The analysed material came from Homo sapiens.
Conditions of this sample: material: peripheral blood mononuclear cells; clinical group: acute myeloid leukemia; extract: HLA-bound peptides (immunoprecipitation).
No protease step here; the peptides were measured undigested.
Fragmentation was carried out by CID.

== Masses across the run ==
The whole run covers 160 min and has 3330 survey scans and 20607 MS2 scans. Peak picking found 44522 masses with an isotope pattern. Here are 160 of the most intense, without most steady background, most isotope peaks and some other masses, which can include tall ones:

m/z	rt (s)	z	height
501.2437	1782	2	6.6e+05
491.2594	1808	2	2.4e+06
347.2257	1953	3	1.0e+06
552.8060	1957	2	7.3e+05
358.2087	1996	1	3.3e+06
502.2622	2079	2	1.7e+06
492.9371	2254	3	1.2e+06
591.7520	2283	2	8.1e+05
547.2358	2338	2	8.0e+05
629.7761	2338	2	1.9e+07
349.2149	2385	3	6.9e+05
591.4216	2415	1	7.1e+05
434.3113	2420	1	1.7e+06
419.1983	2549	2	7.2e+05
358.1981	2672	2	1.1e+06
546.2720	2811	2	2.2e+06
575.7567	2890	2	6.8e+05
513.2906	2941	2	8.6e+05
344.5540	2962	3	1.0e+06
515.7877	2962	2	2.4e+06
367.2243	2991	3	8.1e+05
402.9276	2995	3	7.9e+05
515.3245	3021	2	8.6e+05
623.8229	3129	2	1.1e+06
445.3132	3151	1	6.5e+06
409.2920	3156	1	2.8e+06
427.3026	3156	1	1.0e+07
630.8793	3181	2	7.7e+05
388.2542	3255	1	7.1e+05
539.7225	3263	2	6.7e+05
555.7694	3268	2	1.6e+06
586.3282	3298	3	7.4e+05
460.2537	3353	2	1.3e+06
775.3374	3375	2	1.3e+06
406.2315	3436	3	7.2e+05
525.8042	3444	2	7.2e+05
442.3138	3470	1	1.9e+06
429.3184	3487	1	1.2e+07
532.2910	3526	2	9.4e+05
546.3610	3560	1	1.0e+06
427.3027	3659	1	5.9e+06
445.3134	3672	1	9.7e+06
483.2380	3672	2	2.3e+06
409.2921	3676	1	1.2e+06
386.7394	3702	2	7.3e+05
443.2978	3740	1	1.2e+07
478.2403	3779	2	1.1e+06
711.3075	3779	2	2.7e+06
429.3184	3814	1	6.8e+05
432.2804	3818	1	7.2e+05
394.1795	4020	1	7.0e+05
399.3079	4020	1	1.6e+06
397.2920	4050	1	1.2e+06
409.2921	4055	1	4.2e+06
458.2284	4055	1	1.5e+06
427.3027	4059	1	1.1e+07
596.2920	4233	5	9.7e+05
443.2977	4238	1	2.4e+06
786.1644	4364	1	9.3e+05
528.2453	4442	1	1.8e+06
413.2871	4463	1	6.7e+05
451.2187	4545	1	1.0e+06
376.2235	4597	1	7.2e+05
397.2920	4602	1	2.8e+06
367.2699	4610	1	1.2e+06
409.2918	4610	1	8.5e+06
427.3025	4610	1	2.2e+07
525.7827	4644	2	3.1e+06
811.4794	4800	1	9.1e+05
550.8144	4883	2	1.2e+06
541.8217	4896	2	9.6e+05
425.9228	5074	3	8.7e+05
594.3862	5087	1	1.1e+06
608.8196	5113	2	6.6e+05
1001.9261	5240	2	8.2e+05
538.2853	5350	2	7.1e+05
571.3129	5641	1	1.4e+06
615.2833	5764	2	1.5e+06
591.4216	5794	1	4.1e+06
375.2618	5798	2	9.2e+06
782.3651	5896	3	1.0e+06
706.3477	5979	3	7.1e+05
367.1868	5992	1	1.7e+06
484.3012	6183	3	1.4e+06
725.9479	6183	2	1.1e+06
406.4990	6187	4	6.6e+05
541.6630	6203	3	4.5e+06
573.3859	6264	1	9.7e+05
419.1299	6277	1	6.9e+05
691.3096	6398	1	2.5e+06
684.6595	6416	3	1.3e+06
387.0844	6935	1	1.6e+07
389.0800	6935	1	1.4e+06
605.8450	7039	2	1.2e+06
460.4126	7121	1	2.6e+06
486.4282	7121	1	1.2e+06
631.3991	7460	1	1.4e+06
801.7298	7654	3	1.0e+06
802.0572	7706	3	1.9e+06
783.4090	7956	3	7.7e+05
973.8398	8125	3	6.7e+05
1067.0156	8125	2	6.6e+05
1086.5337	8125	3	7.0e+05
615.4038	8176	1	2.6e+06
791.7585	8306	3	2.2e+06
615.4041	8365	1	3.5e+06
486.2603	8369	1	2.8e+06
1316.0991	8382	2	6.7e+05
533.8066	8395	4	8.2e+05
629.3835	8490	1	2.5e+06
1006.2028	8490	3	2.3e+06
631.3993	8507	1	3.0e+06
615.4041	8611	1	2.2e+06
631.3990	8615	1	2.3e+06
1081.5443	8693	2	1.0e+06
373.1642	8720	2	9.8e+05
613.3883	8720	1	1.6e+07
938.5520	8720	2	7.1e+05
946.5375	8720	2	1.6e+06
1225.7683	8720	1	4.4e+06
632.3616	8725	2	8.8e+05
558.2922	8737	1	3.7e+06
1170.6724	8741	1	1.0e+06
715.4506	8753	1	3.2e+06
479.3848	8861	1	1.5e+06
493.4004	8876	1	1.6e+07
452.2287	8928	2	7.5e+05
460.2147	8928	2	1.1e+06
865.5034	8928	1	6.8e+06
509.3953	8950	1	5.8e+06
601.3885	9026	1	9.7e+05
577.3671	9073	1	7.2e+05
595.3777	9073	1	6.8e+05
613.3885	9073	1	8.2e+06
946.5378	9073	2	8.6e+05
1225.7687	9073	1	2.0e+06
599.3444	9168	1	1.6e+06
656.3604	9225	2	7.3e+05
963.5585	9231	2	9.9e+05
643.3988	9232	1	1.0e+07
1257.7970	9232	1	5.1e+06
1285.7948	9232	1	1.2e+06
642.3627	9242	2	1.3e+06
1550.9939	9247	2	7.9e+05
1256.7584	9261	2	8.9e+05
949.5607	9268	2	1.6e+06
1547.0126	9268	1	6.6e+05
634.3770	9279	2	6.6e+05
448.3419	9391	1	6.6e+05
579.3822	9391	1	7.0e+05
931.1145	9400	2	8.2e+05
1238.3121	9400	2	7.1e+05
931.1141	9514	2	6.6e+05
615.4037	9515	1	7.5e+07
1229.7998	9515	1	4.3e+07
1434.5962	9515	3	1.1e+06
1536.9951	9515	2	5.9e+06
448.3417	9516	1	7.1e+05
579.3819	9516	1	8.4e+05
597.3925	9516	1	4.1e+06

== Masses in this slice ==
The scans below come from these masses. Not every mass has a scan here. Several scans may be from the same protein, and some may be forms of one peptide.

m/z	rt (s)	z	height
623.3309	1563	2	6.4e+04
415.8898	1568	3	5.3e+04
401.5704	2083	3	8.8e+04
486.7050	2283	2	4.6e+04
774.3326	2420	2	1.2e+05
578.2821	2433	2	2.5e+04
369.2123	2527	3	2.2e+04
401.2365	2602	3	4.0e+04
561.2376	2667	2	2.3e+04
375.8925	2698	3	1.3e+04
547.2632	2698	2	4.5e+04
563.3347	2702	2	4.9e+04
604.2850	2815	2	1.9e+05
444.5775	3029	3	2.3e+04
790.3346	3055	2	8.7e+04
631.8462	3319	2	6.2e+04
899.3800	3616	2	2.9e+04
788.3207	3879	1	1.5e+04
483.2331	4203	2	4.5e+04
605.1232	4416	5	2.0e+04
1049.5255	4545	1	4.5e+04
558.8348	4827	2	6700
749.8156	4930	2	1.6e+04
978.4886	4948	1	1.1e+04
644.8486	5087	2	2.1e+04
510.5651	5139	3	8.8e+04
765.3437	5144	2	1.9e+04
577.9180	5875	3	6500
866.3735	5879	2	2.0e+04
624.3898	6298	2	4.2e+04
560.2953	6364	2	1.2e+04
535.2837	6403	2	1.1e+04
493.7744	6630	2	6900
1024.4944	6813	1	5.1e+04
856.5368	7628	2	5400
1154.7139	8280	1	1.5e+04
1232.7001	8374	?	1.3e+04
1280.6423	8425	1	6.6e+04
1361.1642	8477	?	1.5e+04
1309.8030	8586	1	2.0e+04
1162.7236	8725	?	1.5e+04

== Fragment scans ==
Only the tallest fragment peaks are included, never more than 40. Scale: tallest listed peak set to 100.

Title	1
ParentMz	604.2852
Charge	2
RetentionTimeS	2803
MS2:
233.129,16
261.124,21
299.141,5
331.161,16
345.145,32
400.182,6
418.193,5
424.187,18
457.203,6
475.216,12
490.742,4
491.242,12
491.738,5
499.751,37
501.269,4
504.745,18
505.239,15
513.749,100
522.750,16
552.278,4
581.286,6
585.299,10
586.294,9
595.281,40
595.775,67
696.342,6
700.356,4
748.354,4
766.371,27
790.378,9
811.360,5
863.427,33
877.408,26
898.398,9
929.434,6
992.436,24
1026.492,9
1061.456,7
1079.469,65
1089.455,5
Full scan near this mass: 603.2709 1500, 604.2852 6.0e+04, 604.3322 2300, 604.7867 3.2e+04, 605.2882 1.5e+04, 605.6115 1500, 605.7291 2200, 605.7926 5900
Putative IDs:
  KSDSGKPYYY	99%
From: Pre-mRNA-processing factor 40 homolog A (PRPF40A, O75400)
Interpreted peaks:
- y2 +YY, 345.145
- y6, 790.378
- y7 +S, 877.408
- y8 +D, 992.436
- y9 +S, 1079.469
- b3 +KSD, 331.161
- b4 +S, 418.193
- b5 +G, 475.216
- b7 +KP, 700.356
- b8 +Y, 863.427
- b9 +Y, 1026.492
- b9(2+), 513.749
- y9-18, 1061.456
- b4-18, 400.182
- b5-18, 457.203
- b6-18, 585.299
- b9-18(2+), 504.745
- b9-17(2+), 505.239
- precursor-18(2+), 595.281
- precursor-17(2+), 595.775
- int. PY-28, 233.129
- int. PY, 261.124
- int. PYY, 424.187
- int. KPYY, 552.278

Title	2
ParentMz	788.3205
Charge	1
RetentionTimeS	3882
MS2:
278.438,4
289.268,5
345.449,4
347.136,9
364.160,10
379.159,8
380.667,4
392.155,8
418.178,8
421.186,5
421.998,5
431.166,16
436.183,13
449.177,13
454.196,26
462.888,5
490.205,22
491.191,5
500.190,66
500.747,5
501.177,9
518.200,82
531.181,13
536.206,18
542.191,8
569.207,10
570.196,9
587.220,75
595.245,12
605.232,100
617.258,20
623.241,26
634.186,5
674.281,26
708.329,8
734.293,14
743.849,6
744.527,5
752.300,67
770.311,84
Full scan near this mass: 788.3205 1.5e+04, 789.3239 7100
Putative IDs:
  GGGYGGSSF	99%
From: Heterogeneous nuclear ribonucleoprotein A0 (HNRNPA0, Q13151)
Interpreted peaks:
- y5, 454.196
- y6 +Y, 617.258
- y7 +G, 674.281
- b5, 392.155
- b6 +G, 449.177
- b7 +S, 536.206
- b8 +S, 623.241
- y4-18, 379.159
- y5-18, 436.183
- b6-18, 431.166
- b7-18, 518.200
- b8-18, 605.232
- a5, 364.160
- a8, 595.245
- precursor-18, 770.311

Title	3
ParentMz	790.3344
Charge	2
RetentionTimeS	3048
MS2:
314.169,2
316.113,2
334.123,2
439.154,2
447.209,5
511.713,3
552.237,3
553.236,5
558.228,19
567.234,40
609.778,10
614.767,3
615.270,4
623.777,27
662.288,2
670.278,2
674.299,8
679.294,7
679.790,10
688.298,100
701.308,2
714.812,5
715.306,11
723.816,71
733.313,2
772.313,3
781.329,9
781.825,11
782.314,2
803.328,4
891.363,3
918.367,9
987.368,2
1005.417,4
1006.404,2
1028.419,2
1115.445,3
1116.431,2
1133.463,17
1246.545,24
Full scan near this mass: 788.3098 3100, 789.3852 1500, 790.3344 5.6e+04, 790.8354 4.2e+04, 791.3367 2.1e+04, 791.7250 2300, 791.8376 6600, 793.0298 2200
Putative IDs:
  (ac)-SGDHLHNDSQIEAD	99%
From: DNA topoisomerase 1 (TOP1, P11387)
Interpreted peaks:
- y3 +EAD, 334.123
- y4 +I, 447.209
- y6 +SQ, 662.288
- y8 +ND, 891.363
- y9 +H, 1028.419
- b4, 439.154
- b5 +L, 552.237
- b7 +HN, 803.328
- b8 +D, 918.367
- b9 +S, 1005.417
- b10 +Q, 1133.463
- b10(2+), 567.234
- b11 +I, 1246.545
- b11(2+), 623.777
- b12(2+) +E, 688.298
- b13(2+) +A, 723.816
- y3-18, 316.113
- b10-18, 1115.445
- b10-17, 1116.431
- b10-18(2+), 558.228
- b11-18(2+), 614.767
- b11-17(2+), 615.270
- b12-18(2+), 679.294
- b12-17(2+), 679.790
- b13-18(2+), 714.812
- b13-17(2+), 715.306
- precursor-18(2+), 781.329
- precursor-17(2+), 781.825
- int. IEA, 314.169

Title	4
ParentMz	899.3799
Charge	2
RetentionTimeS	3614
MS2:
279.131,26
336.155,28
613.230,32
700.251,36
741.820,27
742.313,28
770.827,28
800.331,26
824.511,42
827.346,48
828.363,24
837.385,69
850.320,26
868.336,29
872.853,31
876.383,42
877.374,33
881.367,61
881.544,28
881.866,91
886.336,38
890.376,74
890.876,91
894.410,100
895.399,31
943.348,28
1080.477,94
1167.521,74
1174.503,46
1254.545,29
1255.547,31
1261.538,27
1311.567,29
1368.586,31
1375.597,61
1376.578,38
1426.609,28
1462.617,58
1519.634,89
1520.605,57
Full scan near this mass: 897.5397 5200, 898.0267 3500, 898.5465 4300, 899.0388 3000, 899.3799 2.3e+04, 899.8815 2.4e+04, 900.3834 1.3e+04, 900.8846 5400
Putative IDs:
  SGGGGGGGGSSWGGRSNSGPY	99%
From: Heterogeneous nuclear ribonucleoprotein A0 (HNRNPA0, Q13151)
Interpreted peaks:
- y2 +PY, 279.131
- y3 +G, 336.155
- y8, 837.385
- y9 +G, 894.410
- y10 +W, 1080.477
- y11 +S, 1167.521
- y12 +S, 1254.545
- y13 +G, 1311.567
- y14 +G, 1368.586
- y16(2+) +GG, 741.820
- y19(2+) +GGG, 827.346
- b15, 1174.503
- b16 +S, 1261.538
- b17 +N, 1375.597
- b18 +S, 1462.617
- b19 +G, 1519.634
- y9-18, 876.383
- y9-17, 877.374
- b10-18, 613.230
- b11-18, 700.251
- b12-18, 886.336
- b13-18, 943.348
- b20-17(2+), 800.331
- precursor-18(2+), 890.376
- precursor-17(2+), 890.876
- y12+i, 1255.547

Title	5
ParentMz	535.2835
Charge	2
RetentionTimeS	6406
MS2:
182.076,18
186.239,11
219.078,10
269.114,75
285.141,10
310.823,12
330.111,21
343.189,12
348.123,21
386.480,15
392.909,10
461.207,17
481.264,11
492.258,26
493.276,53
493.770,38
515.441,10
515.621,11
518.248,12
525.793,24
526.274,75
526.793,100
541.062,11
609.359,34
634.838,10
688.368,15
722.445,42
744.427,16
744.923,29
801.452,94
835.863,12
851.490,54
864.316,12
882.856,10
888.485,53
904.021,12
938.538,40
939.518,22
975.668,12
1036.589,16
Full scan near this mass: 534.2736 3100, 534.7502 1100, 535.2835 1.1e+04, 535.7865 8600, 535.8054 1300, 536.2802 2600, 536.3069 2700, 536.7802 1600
Putative IDs:
  MSELKVLSY	99%
From: Mast/stem cell growth factor receptor Kit (KIT, P10721)
Interpreted peaks:
- y2 +SY, 269.114
- y4 +VL, 481.264
- y5 +K, 609.359
- y6 +L, 722.445
- y7 +E, 851.490
- b2 +MS, 219.078
- b3 +E, 348.123
- b4 +L, 461.207
- b6 +KV, 688.368
- b7 +L, 801.452
- b8 +S, 888.485
- b3-18, 330.111
- precursor-18(2+), 526.274

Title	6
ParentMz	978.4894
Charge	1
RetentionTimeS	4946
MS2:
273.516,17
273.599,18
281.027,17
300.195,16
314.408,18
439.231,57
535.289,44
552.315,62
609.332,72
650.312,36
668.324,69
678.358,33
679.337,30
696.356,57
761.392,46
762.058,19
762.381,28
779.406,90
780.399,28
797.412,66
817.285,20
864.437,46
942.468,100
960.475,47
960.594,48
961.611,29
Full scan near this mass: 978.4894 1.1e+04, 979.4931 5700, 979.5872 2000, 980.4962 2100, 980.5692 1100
Putative IDs:
  NPVQLGSTY	99%
From: C-type lectin domain family 12 member A (CLEC12A, Q5QGZ9)
Interpreted peaks:
- y6, 668.324
- y8 +PV, 864.437
- b4, 439.231
- b5 +L, 552.315
- b6 +G, 609.332
- b7 +S, 696.356
- b8 +T, 797.412
- y6-18, 650.312
- b5-17, 535.289
- b7-18, 678.358
- b7-17, 679.337
- b8-18, 779.406
- b8-17, 780.399
- precursor-18, 960.475

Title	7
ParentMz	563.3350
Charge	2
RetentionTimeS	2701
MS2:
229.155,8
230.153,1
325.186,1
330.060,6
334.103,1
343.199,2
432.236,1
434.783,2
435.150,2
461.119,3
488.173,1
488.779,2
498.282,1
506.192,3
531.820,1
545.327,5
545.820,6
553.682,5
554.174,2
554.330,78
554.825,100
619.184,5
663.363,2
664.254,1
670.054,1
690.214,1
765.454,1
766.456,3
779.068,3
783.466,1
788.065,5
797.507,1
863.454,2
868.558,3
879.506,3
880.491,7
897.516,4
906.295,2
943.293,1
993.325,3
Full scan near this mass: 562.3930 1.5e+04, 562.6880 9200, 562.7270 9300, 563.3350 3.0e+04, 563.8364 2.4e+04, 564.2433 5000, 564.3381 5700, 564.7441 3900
Putative IDs:
  QEAKKVVNPL	90%
From: Large ribosomal subunit protein eL8 (RPL7A, P62424)
Interpreted peaks:
- y2 +PL, 229.155
- y3 +N, 343.199
- y8, 868.558
- y8(2+), 434.783
- b7, 783.466
- b8 +N, 897.516
- y3-18, 325.186
- b7-18, 765.454
- b7-17, 766.456
- b8-18, 879.506
- b8-17, 880.491
- b9-18(2+), 488.779
- precursor-18(2+), 554.330
- precursor-17(2+), 554.825

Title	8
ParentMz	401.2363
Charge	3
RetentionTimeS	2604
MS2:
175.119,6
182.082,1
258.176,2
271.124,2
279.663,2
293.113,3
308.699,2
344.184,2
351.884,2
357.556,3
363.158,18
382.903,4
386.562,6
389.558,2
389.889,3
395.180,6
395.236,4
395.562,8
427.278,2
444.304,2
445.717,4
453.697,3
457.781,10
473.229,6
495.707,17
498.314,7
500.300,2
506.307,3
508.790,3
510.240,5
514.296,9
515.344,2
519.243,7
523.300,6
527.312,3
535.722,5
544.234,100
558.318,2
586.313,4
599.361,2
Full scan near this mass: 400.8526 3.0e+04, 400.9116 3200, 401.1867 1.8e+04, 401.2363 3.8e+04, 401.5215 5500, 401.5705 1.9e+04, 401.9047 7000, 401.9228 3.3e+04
Putative IDs:
  MRANITAIRR	99%
From: T-complex protein 1 subunit gamma (CCT3, P49368)
Interpreted peaks:
- y1 +R, 175.119
- y3 +IR, 444.304
- y4 +A, 515.344
- y4(2+), 258.176
- y5(2+) +T, 308.699
- y8(2+) +ANI, 457.781
- y9(3+) +R, 357.556
- b4, 473.229
- b5 +I, 586.313
- b6(2+) +T, 344.184
- b9(2+) +AIR, 514.296
- y3-17, 427.278
- y4-17, 498.314
- y5-17, 599.361
- b2-17, 271.124
- a5, 558.318
- precursor-18(3+), 395.236
- precursor-17(3+), 395.562

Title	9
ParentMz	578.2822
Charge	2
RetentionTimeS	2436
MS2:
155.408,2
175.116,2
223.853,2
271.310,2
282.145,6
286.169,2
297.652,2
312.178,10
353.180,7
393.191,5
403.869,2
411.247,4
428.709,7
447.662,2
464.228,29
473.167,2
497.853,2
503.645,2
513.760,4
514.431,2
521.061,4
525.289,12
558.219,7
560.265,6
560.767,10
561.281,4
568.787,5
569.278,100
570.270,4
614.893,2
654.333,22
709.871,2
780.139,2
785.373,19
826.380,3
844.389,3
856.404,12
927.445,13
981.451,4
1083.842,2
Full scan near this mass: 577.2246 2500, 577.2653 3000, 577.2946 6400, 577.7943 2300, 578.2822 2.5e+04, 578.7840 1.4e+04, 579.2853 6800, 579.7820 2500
Putative IDs:
  EVAAMENVHR	99%
From: HMG box transcription factor BBX (BBX, Q8WY36)
Interpreted peaks:
- y2 +HR, 312.178
- y3 +V, 411.247
- y4 +N, 525.289
- y5 +E, 654.333
- y6 +M, 785.373
- y6(2+), 393.191
- y7 +A, 856.404
- y7(2+), 428.709
- y8 +A, 927.445
- y8(2+), 464.228
- y9(2+) +V, 513.760
- b8, 844.389
- b9 +H, 981.451
- b3-18, 282.145
- b4-18, 353.180
- b8-18, 826.380
- precursor-18(2+), 569.278

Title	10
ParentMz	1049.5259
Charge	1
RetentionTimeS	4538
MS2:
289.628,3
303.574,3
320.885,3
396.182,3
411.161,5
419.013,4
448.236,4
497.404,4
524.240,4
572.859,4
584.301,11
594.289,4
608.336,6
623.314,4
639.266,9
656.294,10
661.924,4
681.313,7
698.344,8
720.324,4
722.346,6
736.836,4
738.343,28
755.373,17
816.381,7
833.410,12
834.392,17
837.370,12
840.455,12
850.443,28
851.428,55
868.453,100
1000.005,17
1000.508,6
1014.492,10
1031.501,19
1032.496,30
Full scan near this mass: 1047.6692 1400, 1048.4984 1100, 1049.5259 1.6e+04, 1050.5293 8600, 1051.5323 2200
Putative IDs:
  VIDQQNGLY	99%
From: Replication protein A 70 kDa DNA-binding subunit (RPA1, P27694)
Interpreted peaks:
- y5, 594.289
- y6 +Q, 722.346
- y7 +D, 837.370
- b5, 584.301
- b6 +N, 698.344
- b7 +G, 755.373
- b8 +L, 868.453
- b6-17, 681.313
- b7-17, 738.343
- b8-18, 850.443
- b8-17, 851.428
- a8, 840.455
- precursor-18, 1031.501
- precursor-17, 1032.496

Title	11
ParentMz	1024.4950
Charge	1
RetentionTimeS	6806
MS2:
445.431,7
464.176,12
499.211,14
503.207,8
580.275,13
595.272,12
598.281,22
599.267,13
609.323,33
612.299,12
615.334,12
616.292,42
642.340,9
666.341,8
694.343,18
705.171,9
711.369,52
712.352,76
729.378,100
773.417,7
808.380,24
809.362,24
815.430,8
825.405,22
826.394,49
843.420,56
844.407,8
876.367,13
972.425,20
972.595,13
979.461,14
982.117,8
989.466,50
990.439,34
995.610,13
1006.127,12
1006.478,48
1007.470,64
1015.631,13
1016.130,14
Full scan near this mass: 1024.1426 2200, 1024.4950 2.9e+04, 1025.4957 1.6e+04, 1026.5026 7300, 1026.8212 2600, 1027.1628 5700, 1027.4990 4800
Putative IDs:
  NSDVSLLNY	99%
From: Homeodomain-interacting protein kinase 1 (HIPK1, Q86Z02)
Interpreted peaks:
- y5, 609.323
- b5, 503.207
- b6 +L, 616.292
- b7 +L, 729.378
- b8 +N, 843.420
- b6-18, 598.281
- b6-17, 599.267
- b7-18, 711.369
- b7-17, 712.352
- b8-18, 825.405
- b8-17, 826.394
- a8, 815.430
- precursor-18, 1006.478
- precursor-17, 1007.470

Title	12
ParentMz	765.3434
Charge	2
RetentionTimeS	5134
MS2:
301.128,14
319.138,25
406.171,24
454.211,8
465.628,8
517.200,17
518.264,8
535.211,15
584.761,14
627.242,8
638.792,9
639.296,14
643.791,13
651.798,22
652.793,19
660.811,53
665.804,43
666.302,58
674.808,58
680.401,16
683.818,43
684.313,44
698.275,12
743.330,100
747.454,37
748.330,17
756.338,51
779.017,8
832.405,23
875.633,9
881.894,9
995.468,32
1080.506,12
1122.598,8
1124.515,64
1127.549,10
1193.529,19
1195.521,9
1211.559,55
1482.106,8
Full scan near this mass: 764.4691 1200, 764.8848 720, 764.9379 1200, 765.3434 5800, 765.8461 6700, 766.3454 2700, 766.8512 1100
Putative IDs:
  TPYRQWYESHY	99%
From: Small ribosomal subunit protein eS8 (RPS8, P62241)
Interpreted peaks:
- y2 +HY, 319.138
- y3 +S, 406.171
- y4 +E, 535.211
- y5 +Y, 698.275
- y8(2+) +RQW, 584.761
- y9(2+) +Y, 666.302
- b4, 518.264
- b6 +QW, 832.405
- b7 +Y, 995.468
- b8 +E, 1124.515
- b9 +S, 1211.559
- b10(2+) +H, 674.808
- y2-18, 301.128
- y4-18, 517.200
- b9-18, 1193.529
- b10-18(2+), 665.804
- precursor-18(2+), 756.338

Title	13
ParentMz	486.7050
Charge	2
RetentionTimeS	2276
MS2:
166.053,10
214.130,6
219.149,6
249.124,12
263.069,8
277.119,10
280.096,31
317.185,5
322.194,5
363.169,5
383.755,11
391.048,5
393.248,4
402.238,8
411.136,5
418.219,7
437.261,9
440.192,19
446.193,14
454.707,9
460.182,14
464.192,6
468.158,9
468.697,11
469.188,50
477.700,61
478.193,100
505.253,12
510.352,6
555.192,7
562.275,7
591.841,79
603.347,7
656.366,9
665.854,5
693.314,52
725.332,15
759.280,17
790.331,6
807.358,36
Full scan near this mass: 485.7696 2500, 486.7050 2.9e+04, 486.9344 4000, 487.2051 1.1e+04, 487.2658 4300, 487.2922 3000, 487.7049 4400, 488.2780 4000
Putative IDs:
  GRFGSGMNM(ox)	99%
From: Heterogeneous nuclear ribonucleoprotein M (HNRNPM, P52272)
Interpreted peaks:
- y1 +M(ox), 166.053
- y2 +N, 280.096
- y3 +M, 411.136
- y4 +G, 468.158
- y5 +S, 555.192
- y7 +FG, 759.280
- b2 +GR, 214.130
- b4 +FG, 418.219
- b5 +S, 505.253
- b6 +G, 562.275
- b7 +M, 693.314
- b8 +N, 807.358
- y2-17, 263.069
- b8-17, 790.331
- precursor-64(2+), 454.707
- precursor-18(2+), 477.700
- precursor-17(2+), 478.193

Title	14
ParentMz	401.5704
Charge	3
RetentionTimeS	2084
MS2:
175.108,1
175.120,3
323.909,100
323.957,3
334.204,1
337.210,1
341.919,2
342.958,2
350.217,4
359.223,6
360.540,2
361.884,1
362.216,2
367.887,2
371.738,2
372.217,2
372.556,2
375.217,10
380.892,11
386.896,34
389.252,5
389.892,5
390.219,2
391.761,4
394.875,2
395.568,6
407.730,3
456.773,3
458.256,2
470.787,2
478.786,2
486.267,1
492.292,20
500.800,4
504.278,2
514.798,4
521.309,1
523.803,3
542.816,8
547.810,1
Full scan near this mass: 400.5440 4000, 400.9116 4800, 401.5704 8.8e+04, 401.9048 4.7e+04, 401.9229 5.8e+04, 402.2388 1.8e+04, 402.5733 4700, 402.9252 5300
Putative IDs:
  TTARIRDTLR	99%
From: Eukaryotic translation initiation factor 4E type 2 (EIF4E2, O60573)
Interpreted peaks:
- y1 +R, 175.120
- y3 +TL, 389.252
- y4 +D, 504.278
- y8(2+), 500.800
- y8(3+), 334.204
- y9(3+) +T, 367.887
- b6(2+), 350.217
- b7(2+) +D, 407.730
- b8(2+) +T, 458.256
- b9(2+) +L, 514.798
- y4-18, 486.267
- y7-17(2+), 456.773
- y8-17(2+), 492.292
- y9-17(2+), 542.816
- a2, 175.108
- precursor-18(3+), 395.568

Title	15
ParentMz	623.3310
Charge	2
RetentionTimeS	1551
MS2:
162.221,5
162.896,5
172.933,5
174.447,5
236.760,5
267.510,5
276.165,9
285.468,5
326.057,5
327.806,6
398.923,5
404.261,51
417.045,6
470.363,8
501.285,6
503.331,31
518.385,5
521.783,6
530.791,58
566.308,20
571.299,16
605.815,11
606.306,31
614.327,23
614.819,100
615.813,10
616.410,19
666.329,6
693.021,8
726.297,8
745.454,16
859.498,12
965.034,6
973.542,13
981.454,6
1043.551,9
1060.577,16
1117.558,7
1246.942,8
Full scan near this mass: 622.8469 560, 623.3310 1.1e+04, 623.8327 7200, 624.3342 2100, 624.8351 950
Putative IDs:
  NASNNELVRTK	99%
From: Small ribosomal subunit protein eS8 (RPS8, P62241)
Interpreted peaks:
- y3 +RTK, 404.261
- y4 +V, 503.331
- y5 +L, 616.410
- y6 +E, 745.454
- y7 +N, 859.498
- y8 +N, 973.542
- y9 +S, 1060.577
- y9(2+), 530.791
- y10(2+) +A, 566.308
- y9-17, 1043.551
- y9-18(2+), 521.783
- b7-17, 726.297
- precursor-18(2+), 614.327
- precursor-17(2+), 614.819

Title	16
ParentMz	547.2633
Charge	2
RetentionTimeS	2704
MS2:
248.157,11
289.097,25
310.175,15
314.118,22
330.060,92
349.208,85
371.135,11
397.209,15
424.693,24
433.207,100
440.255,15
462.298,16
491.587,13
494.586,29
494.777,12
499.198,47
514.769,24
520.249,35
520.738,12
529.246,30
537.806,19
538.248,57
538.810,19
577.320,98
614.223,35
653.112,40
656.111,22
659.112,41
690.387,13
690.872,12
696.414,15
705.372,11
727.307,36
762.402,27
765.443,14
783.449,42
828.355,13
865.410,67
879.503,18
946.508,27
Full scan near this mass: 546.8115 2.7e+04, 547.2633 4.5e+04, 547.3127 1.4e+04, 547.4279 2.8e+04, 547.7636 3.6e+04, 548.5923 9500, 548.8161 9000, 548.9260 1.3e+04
Putative IDs:
  EVCGQDITTK	99%
From: Serine/threonine-protein phosphatase 2A 65 kDa regulatory subunit A alpha isoform (PPP2R1A, P30153)
Interpreted peaks:
- y2 +TK, 248.157
- y3 +T, 349.208
- y4 +I, 462.298
- y5 +D, 577.320
- y6 +Q, 705.372
- y7 +G, 762.402
- y8 +C, 865.410
- y8(2+), 433.207
- y8-17(2+), 424.693
- b3-18, 314.118
- b4-18, 371.135
- b5-18, 499.198
- b6-18, 614.223
- b7-18, 727.307
- b8-18, 828.355
- int. CGQ, 289.097

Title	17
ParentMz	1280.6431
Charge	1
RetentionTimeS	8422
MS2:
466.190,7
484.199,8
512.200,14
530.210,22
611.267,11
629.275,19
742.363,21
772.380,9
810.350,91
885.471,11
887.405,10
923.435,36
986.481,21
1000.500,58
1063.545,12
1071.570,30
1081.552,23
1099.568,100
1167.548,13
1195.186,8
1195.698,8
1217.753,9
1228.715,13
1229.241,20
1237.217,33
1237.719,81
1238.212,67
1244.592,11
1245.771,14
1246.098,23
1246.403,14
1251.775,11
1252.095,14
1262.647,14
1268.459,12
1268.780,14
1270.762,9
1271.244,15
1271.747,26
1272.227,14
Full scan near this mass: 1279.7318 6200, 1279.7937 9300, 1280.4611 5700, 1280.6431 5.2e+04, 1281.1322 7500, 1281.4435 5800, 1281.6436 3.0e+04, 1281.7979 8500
Putative IDs:
  LPFLPSTEDVY	99%
From: HLA class II histocompatibility antigen, DR alpha chain (HLA-DRA, P01903)
Interpreted peaks:
- y7, 810.350
- y8 +L, 923.435
- y10 +PF, 1167.548
- b8, 885.471
- b9 +D, 1000.500
- b10 +V, 1099.568
- b10-18, 1081.552
- a10, 1071.570
- int. PSTED, 530.210
- int. PSTEDV, 629.275

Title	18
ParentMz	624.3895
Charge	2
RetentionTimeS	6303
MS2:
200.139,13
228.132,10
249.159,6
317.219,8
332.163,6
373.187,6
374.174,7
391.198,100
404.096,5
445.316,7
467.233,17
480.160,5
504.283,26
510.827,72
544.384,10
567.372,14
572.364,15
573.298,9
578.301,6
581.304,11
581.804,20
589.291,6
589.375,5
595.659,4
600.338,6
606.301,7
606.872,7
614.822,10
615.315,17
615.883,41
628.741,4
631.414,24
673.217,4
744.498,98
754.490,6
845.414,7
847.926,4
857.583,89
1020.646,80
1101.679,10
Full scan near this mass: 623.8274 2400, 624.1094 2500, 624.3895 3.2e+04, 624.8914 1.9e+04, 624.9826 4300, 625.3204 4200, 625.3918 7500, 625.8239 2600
Putative IDs:
  NLYIISVKGIK	99%
From: Large ribosomal subunit protein uL14 (RPL23, P62829)
Interpreted peaks:
- y3 +GIK, 317.219
- y4 +K, 445.316
- y5 +V, 544.384
- y6 +S, 631.414
- y7 +I, 744.498
- y8 +I, 857.583
- y9 +Y, 1020.646
- y9(2+), 510.827
- y10(2+) +L, 567.372
- b2 +NL, 228.132
- b3 +Y, 391.198
- b4 +I, 504.283
- b10, 1101.679
- b3-18, 373.187
- b3-17, 374.174
- b5-17, 600.338
- a2, 200.139
- precursor-17(2+), 615.883

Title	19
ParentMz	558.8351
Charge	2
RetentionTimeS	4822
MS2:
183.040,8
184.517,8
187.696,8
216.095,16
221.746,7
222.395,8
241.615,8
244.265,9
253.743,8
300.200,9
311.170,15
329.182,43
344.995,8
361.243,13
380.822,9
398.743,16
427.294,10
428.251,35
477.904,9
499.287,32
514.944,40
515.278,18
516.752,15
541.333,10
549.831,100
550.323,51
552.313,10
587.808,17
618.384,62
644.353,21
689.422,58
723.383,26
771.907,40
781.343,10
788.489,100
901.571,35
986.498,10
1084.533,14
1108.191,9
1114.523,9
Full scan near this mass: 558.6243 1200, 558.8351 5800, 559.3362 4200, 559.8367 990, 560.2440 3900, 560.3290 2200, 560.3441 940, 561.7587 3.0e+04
Putative IDs:
  NTIVAGSLITK	99%
From: Pre-mRNA-processing factor 40 homolog A (PRPF40A, O75400)
Interpreted peaks:
- y3 +ITK, 361.243
- y6 +GSL, 618.384
- y7 +A, 689.422
- y8 +V, 788.489
- y9 +I, 901.571
- b2 +NT, 216.095
- b3 +I, 329.182
- b4 +V, 428.251
- b5 +A, 499.287
- b3-18, 311.170
- precursor-18(2+), 549.831
- precursor-17(2+), 550.323

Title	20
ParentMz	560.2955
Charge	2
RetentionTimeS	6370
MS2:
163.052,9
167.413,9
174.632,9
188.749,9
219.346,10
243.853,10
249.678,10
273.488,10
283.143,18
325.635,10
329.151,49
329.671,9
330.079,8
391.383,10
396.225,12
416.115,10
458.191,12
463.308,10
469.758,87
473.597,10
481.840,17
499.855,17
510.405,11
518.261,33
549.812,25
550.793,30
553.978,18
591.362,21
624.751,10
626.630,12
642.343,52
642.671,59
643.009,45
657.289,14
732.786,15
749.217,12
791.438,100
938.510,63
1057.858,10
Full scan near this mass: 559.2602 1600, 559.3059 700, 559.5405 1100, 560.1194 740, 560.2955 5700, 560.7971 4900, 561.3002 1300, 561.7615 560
Putative IDs:
  HVIIQAEFY	99%
From: HLA class II histocompatibility antigen, DR alpha chain (HLA-DRA, P01903)
Interpreted peaks:
- y2 +FY, 329.151
- y3 +E, 458.191
- y5 +QA, 657.289
- b4, 463.308
- b5 +Q, 591.362
- b7 +AE, 791.438
- b7(2+), 396.225
- b8 +F, 938.510
- b8(2+), 469.758

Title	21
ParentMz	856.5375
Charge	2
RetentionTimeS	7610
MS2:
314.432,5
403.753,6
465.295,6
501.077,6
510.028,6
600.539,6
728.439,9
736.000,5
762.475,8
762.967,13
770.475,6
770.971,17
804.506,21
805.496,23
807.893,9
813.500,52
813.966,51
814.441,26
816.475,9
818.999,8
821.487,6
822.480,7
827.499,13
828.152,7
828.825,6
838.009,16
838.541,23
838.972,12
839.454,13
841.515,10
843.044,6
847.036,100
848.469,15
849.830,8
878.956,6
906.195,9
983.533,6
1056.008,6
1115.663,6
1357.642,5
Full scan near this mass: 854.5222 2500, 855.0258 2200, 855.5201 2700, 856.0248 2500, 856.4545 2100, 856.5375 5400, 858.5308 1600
Putative IDs: no confident match

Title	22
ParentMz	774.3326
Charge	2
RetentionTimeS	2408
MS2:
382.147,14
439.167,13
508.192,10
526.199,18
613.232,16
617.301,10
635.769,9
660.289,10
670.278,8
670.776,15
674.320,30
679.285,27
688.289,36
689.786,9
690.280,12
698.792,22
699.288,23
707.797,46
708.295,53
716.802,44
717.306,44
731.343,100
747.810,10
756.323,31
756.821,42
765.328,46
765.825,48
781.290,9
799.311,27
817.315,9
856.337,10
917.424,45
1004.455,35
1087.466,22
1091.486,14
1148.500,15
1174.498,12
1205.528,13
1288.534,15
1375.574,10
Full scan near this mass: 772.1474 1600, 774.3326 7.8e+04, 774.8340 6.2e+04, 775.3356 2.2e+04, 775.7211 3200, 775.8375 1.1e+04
Putative IDs:
  GGGGGGGGSSWGGRSNSGP	99%
From: Heterogeneous nuclear ribonucleoprotein A0 (HNRNPA0, Q13151)
Interpreted peaks:
- y6, 617.301
- y7 +G, 674.320
- y8 +G, 731.343
- y9 +W, 917.424
- y10 +S, 1004.455
- y11 +S, 1091.486
- y12 +G, 1148.500
- y13 +G, 1205.528
- y15(2+) +GG, 660.289
- y17(2+) +GG, 717.306
- b11, 817.315
- b14 +GGR, 1087.466
- b15 +S, 1174.498
- b16 +N, 1288.534
- b17 +S, 1375.574
- b17(2+), 688.289
- b18(2+) +G, 716.802
- b7-18, 382.147
- b8-18, 439.167
- b9-18, 526.199
- b10-18, 613.232
- b11-18, 799.311
- b12-18, 856.337
- b16-18(2+), 635.769
- b17-18(2+), 679.285
- b18-18(2+), 707.797
- precursor-18(2+), 765.328
- precursor-17(2+), 765.825
- b18-18(2+)+i, 708.295

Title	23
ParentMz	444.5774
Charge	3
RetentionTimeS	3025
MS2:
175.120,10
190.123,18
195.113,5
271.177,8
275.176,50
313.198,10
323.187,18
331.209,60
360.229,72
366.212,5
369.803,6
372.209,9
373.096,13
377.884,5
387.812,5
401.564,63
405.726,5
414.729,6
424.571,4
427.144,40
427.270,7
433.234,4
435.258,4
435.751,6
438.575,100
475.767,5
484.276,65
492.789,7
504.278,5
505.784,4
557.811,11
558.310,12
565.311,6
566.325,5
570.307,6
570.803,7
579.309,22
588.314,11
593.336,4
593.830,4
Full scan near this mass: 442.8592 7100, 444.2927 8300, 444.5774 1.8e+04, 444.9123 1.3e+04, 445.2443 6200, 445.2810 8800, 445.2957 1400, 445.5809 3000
Putative IDs:
  EAFPRARLSER	99%
From: DENN domain-containing protein 4B (DENND4B, O75064)
Interpreted peaks:
- y1 +R, 175.120
- y4 +LSE, 504.278
- y6(2+) +AR, 366.212
- y8(2+) +PR, 492.789
- y9(2+) +F, 566.325
- y9(3+), 377.884
- y10(3+) +A, 401.564
- b7(2+), 414.729
- b10(2+) +LSE, 579.309
- y7-18(2+), 435.258
- y7-17(2+), 435.751
- y8-17(2+), 484.276
- y9-17(2+), 557.811
- y10-17(2+), 593.336
- b7-18(2+), 405.726
- b9-18(2+), 505.784
- b10-18(2+), 570.307
- b10-17(2+), 570.803
- precursor-18(3+), 438.575
- y9-17(2+)+i, 558.310

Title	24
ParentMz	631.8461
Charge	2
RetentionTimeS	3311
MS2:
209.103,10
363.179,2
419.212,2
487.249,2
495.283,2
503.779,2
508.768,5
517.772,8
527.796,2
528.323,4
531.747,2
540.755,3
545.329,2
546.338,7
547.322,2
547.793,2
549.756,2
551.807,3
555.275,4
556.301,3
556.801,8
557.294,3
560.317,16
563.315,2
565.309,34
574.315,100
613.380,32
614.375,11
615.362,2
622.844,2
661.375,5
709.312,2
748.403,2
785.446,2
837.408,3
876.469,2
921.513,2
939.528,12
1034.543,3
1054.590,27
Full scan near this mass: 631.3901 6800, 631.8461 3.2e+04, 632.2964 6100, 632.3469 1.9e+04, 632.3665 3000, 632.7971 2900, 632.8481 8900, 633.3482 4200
Putative IDs:
  HAPGKGLSQSALP	99%
From: Small ribosomal subunit protein uS15 (RPS13, P62277)
Interpreted peaks:
- y11, 1054.590
- y11(2+), 527.796
- y12(2+) +A, 563.315
- b2 +HA, 209.103
- b4 +PG, 363.179
- b7 +KGL, 661.375
- b8 +S, 748.403
- b9 +Q, 876.469
- b11 +SA, 1034.543
- b11(2+), 517.772
- b12(2+) +L, 574.315
- y10-18, 939.528
- b11-18(2+), 508.768
- b12-18(2+), 565.309
- precursor-18(2+), 622.844

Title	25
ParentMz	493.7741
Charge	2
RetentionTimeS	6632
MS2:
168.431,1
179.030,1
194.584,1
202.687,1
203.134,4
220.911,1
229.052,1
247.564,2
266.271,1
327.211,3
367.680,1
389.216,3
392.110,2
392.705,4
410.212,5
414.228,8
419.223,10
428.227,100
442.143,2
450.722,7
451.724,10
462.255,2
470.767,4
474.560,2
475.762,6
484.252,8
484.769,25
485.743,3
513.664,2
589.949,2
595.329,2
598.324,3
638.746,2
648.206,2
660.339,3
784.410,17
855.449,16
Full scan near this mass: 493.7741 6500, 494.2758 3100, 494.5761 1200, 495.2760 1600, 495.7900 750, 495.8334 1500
Putative IDs:
  GRLPSSWAL	90%
From: T-cell immunomodulatory protein (ITFG1, Q8TB96)
Interpreted peaks:
- y3 +WAL, 389.216
- y6 +PSS, 660.339
- b3 +GRL, 327.211
- b6 +PSS, 598.324
- b7 +W, 784.410
- b7(2+), 392.705
- b8 +A, 855.449
- b8(2+), 428.227
- b8-18(2+), 419.223
- precursor-18(2+), 484.769

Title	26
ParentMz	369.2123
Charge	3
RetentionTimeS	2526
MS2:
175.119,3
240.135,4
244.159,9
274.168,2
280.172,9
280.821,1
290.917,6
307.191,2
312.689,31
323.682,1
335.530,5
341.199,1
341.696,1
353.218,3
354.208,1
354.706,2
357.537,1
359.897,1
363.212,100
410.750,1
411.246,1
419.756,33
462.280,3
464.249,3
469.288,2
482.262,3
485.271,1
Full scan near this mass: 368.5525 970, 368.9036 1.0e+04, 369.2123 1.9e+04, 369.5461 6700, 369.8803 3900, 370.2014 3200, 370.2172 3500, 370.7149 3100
Putative IDs:
  (pyro)-QGVLTHGRVR	99%
From: Small ribosomal subunit protein eS6 (RPS6, P62753)
Interpreted peaks:
- y1 +R, 175.119
- y4(2+) +GRV, 244.159
- y5(2+) +H, 312.689
- y6(2+) +T, 363.212
- y7(2+) +L, 419.756
- y7(3+), 280.172
- y8(2+) +V, 469.288
- b5, 482.262
- y6-18(2+), 354.208
- y7-18(2+), 410.750
- y7-17(2+), 411.246
- b5-18, 464.249
- a3, 240.135

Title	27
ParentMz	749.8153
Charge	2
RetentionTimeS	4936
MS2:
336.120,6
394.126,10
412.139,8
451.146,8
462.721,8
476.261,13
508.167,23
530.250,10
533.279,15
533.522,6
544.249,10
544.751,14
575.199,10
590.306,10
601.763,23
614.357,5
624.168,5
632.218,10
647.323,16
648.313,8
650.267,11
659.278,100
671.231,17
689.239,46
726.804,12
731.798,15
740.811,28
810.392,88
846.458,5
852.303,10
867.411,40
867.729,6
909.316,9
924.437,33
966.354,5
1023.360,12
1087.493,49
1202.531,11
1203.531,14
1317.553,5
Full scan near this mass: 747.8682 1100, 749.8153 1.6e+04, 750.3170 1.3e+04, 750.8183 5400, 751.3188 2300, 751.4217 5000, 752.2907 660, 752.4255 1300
Putative IDs:
  M(ox)DEAGSSASGGGFRPG	50%
From: RNA-binding protein 45 (RBM45, Q8IUH3), if the peptide is right
Interpreted peaks:
- y4, 476.261
- y5 +G, 533.279
- y6 +G, 590.306
- y7 +G, 647.323
- b9, 852.303
- b10 +G, 909.316
- b11 +G, 966.354
- b12 +G, 1023.360
- precursor-18(2+), 740.811

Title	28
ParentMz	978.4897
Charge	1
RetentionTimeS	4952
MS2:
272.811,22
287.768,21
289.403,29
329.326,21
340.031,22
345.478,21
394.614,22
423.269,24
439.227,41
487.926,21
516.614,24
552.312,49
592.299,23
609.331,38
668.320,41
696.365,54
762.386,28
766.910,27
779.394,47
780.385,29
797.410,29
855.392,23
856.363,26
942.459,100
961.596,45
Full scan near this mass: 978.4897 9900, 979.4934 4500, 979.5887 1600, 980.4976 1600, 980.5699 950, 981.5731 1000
Same precursor as scan 6 and at about the same time. The peaks in common include that scan's b4, b5, b6, b7, b8 and y6.
Putative IDs:
  NPVQLGSTY	99%
From: C-type lectin domain family 12 member A (CLEC12A, Q5QGZ9)
Interpreted peaks:
- y6, 668.320
- b4, 439.227
- b5 +L, 552.312
- b6 +G, 609.331
- b7 +S, 696.365
- b8 +T, 797.410
- b6-17, 592.299
- b8-18, 779.394
- b8-17, 780.385

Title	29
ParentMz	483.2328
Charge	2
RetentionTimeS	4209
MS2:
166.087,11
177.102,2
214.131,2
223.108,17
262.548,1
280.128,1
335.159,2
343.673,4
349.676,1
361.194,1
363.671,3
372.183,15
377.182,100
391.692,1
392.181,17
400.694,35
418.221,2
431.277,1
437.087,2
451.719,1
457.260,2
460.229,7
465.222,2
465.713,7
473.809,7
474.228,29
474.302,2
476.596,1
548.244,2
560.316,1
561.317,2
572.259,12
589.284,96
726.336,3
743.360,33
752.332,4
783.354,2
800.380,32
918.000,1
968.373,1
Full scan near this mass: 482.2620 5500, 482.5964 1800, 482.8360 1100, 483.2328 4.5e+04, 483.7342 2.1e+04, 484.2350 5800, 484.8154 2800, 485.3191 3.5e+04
Putative IDs:
  GRFGGNPGGF	99%
From: TAR DNA-binding protein 43 (TARDBP, Q13148)
Interpreted peaks:
- y1 +F, 166.087
- y2 +G, 223.108
- y3 +G, 280.128
- y4 +P, 377.182
- y6 +GN, 548.244
- y8 +FG, 752.332
- b2 +GR, 214.131
- b3 +F, 361.194
- b4 +G, 418.221
- b6 +GN, 589.284
- b7(2+) +P, 343.673
- b8 +G, 743.360
- b8(2+), 372.183
- b9 +G, 800.380
- b9(2+), 400.694
- b6-17, 572.259
- b7-17(2+), 335.159
- b8-17, 726.336
- b8-17(2+), 363.671
- b9-17, 783.354
- b9-18(2+), 391.692
- b9-17(2+), 392.181
- precursor-18(2+), 474.228

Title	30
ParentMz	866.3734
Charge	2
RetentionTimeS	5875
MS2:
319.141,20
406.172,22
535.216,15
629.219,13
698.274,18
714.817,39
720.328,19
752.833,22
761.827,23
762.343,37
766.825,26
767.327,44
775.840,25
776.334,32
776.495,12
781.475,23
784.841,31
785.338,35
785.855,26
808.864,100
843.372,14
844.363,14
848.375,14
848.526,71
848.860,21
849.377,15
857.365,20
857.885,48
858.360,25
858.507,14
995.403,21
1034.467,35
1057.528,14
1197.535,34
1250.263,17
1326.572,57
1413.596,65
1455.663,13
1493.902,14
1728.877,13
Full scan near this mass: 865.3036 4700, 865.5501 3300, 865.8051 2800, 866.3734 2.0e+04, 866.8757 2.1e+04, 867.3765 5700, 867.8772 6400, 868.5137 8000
Against scan 12, the neutral mass is about 202.06 Da heavier. Recurring here: that scan's y2, y3, y4 and y5. Moved by the same mass: that scan's b4 to 720.328 (b6 here), b6 to 1034.467 (b8 here), b7 to 1197.535 (b9 here), b8 to 1326.572 (b10 here), b9 to 1413.596 (b11 here).
Putative IDs:
  DSTPYRQWYESHY	99%
From: Small ribosomal subunit protein eS8 (RPS8, P62241)
Interpreted peaks:
- y2 +HY, 319.141
- y3 +S, 406.172
- y4 +E, 535.216
- y5 +Y, 698.274
- y10(2+), 714.817
- y12(2+) +ST, 808.864
- b6, 720.328
- b7 +Q, 848.375
- b8 +W, 1034.467
- b9 +Y, 1197.535
- b10 +E, 1326.572
- b11 +S, 1413.596
- b12(2+) +H, 775.840
- y7-17, 995.403
- b12-18(2+), 766.825
- b12-17(2+), 767.327
- precursor-18(2+), 857.365
- b7+i, 849.377

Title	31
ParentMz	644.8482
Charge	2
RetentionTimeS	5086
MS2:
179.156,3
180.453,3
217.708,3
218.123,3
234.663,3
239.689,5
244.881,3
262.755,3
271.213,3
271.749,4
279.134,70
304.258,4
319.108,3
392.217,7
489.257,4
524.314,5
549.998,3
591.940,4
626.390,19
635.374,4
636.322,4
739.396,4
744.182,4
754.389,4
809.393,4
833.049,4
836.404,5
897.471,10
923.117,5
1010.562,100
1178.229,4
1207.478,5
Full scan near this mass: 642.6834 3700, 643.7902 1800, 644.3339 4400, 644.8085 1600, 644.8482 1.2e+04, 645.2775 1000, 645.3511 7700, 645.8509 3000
Putative IDs:
  APGKGLSQSALPY	90%
From: Small ribosomal subunit protein uS15 (RPS13, P62277)
Interpreted peaks:
- y2 +PY, 279.134
- y3 +L, 392.217
- b6, 524.314
- b8 +SQ, 739.396
- b10 +SA, 897.471
- b11 +L, 1010.562
- precursor-17(2+), 636.322

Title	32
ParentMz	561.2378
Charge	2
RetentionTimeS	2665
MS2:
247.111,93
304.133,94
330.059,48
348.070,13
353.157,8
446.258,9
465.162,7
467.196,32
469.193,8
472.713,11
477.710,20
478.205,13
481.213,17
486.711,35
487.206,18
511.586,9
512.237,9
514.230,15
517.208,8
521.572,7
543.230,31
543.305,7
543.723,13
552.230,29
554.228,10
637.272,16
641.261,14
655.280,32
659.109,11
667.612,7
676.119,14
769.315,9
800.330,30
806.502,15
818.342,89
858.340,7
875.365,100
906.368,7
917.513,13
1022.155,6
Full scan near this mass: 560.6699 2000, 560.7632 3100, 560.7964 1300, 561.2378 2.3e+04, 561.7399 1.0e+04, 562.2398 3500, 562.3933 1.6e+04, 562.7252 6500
Putative IDs:
  SQHQSSYGPM	99%
From: Heterogeneous nuclear ribonucleoprotein A0 (HNRNPA0, Q13151)
Interpreted peaks:
- y2 +PM, 247.111
- y3 +G, 304.133
- y4 +Y, 467.196
- y5 +S, 554.228
- y6 +S, 641.261
- y7 +Q, 769.315
- b3 +SQH, 353.157
- b4 +Q, 481.213
- b6 +SS, 655.280
- b7 +Y, 818.342
- b8 +G, 875.365
- b9(2+) +P, 486.711
- b6-18, 637.272
- b7-18, 800.330
- b8-17, 858.340
- b9-18(2+), 477.710
- precursor-18(2+), 552.230

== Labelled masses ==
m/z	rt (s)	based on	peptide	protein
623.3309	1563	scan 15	NASNNELVRTK	RPS8
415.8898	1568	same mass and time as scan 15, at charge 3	NASNNELVRTK	RPS8
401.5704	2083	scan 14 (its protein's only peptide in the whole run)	TTARIRDTLR	EIF4E2 (rests on one peptide)
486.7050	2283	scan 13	GRFGSGMNM(ox)	HNRNPM
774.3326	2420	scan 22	GGGGGGGGSSWGGRSNSGP	HNRNPA0
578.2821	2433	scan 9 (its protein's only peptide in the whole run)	EVAAMENVHR	BBX (rests on one peptide)
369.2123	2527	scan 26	(pyro)-QGVLTHGRVR	RPS6
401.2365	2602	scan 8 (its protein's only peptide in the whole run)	MRANITAIRR	CCT3 (rests on one peptide)
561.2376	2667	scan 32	SQHQSSYGPM	HNRNPA0
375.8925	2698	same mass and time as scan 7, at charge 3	QEAKKVVNPL	RPL7A
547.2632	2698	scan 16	EVCGQDITTK	PPP2R1A
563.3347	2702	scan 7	QEAKKVVNPL	RPL7A
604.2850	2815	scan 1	KSDSGKPYYY	PRPF40A
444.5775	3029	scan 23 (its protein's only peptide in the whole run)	EAFPRARLSER	DENND4B (rests on one peptide)
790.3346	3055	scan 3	(ac)-SGDHLHNDSQIEAD	TOP1
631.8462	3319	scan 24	HAPGKGLSQSALP	RPS13
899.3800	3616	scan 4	SGGGGGGGGSSWGGRSNSGPY	HNRNPA0
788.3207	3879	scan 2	GGGYGGSSF	HNRNPA0
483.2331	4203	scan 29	GRFGGNPGGF	TARDBP
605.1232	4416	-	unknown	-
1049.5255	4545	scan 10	VIDQQNGLY	RPA1
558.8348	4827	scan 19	NTIVAGSLITK	PRPF40A
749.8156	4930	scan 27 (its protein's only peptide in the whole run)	M(ox)DEAGSSASGGGFRPG (uncertain)	RBM45, if the peptide is right (rests on one peptide)
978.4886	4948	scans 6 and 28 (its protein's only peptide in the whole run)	NPVQLGSTY	CLEC12A (rests on one peptide)
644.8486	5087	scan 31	APGKGLSQSALPY	RPS13
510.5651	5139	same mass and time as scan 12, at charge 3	TPYRQWYESHY	RPS8
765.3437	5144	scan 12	TPYRQWYESHY	RPS8
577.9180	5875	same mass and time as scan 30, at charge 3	DSTPYRQWYESHY	RPS8
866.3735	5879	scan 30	DSTPYRQWYESHY	RPS8
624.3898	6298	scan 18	NLYIISVKGIK	RPL23
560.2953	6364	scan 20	HVIIQAEFY	HLA-DRA
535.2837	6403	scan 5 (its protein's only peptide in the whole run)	MSELKVLSY	KIT (rests on one peptide)
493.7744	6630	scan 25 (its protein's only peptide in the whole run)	GRLPSSWAL	ITFG1 (rests on one peptide)
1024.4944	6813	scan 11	NSDVSLLNY	HIPK1
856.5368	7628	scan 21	unknown	-
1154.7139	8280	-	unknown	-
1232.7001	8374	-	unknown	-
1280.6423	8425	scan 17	LPFLPSTEDVY	HLA-DRA
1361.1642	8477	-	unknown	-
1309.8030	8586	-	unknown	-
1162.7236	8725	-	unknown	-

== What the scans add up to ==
- Scans 1 and 19: 2 peptides of Pre-mRNA-processing factor 40 homolog A (PRPF40A, O75400). These scans cover residues 191-200 and 223-233 of its 957 residues.
- Scans 2, 4, 22 and 32: 4 peptides of Heterogeneous nuclear ribonucleoprotein A0 (HNRNPA0, Q13151). These scans cover residues 259-268, 270-290 and 297-305 of its 305 residues.
- Scans 12, 15 and 30: 3 peptides of Small ribosomal subunit protein eS8 (RPS8, P62241). These scans cover residues 84-94 and 105-117 of its 208 residues.
- Scans 17 and 20: 2 peptides of HLA class II histocompatibility antigen, DR alpha chain (HLA-DRA, P01903). These scans cover residues 30-38 and 176-186 of its 254 residues.
- Scans 24 and 31: 2 peptides of Small ribosomal subunit protein uS15 (RPS13, P62277). These scans cover residues 5-18 of its 151 residues.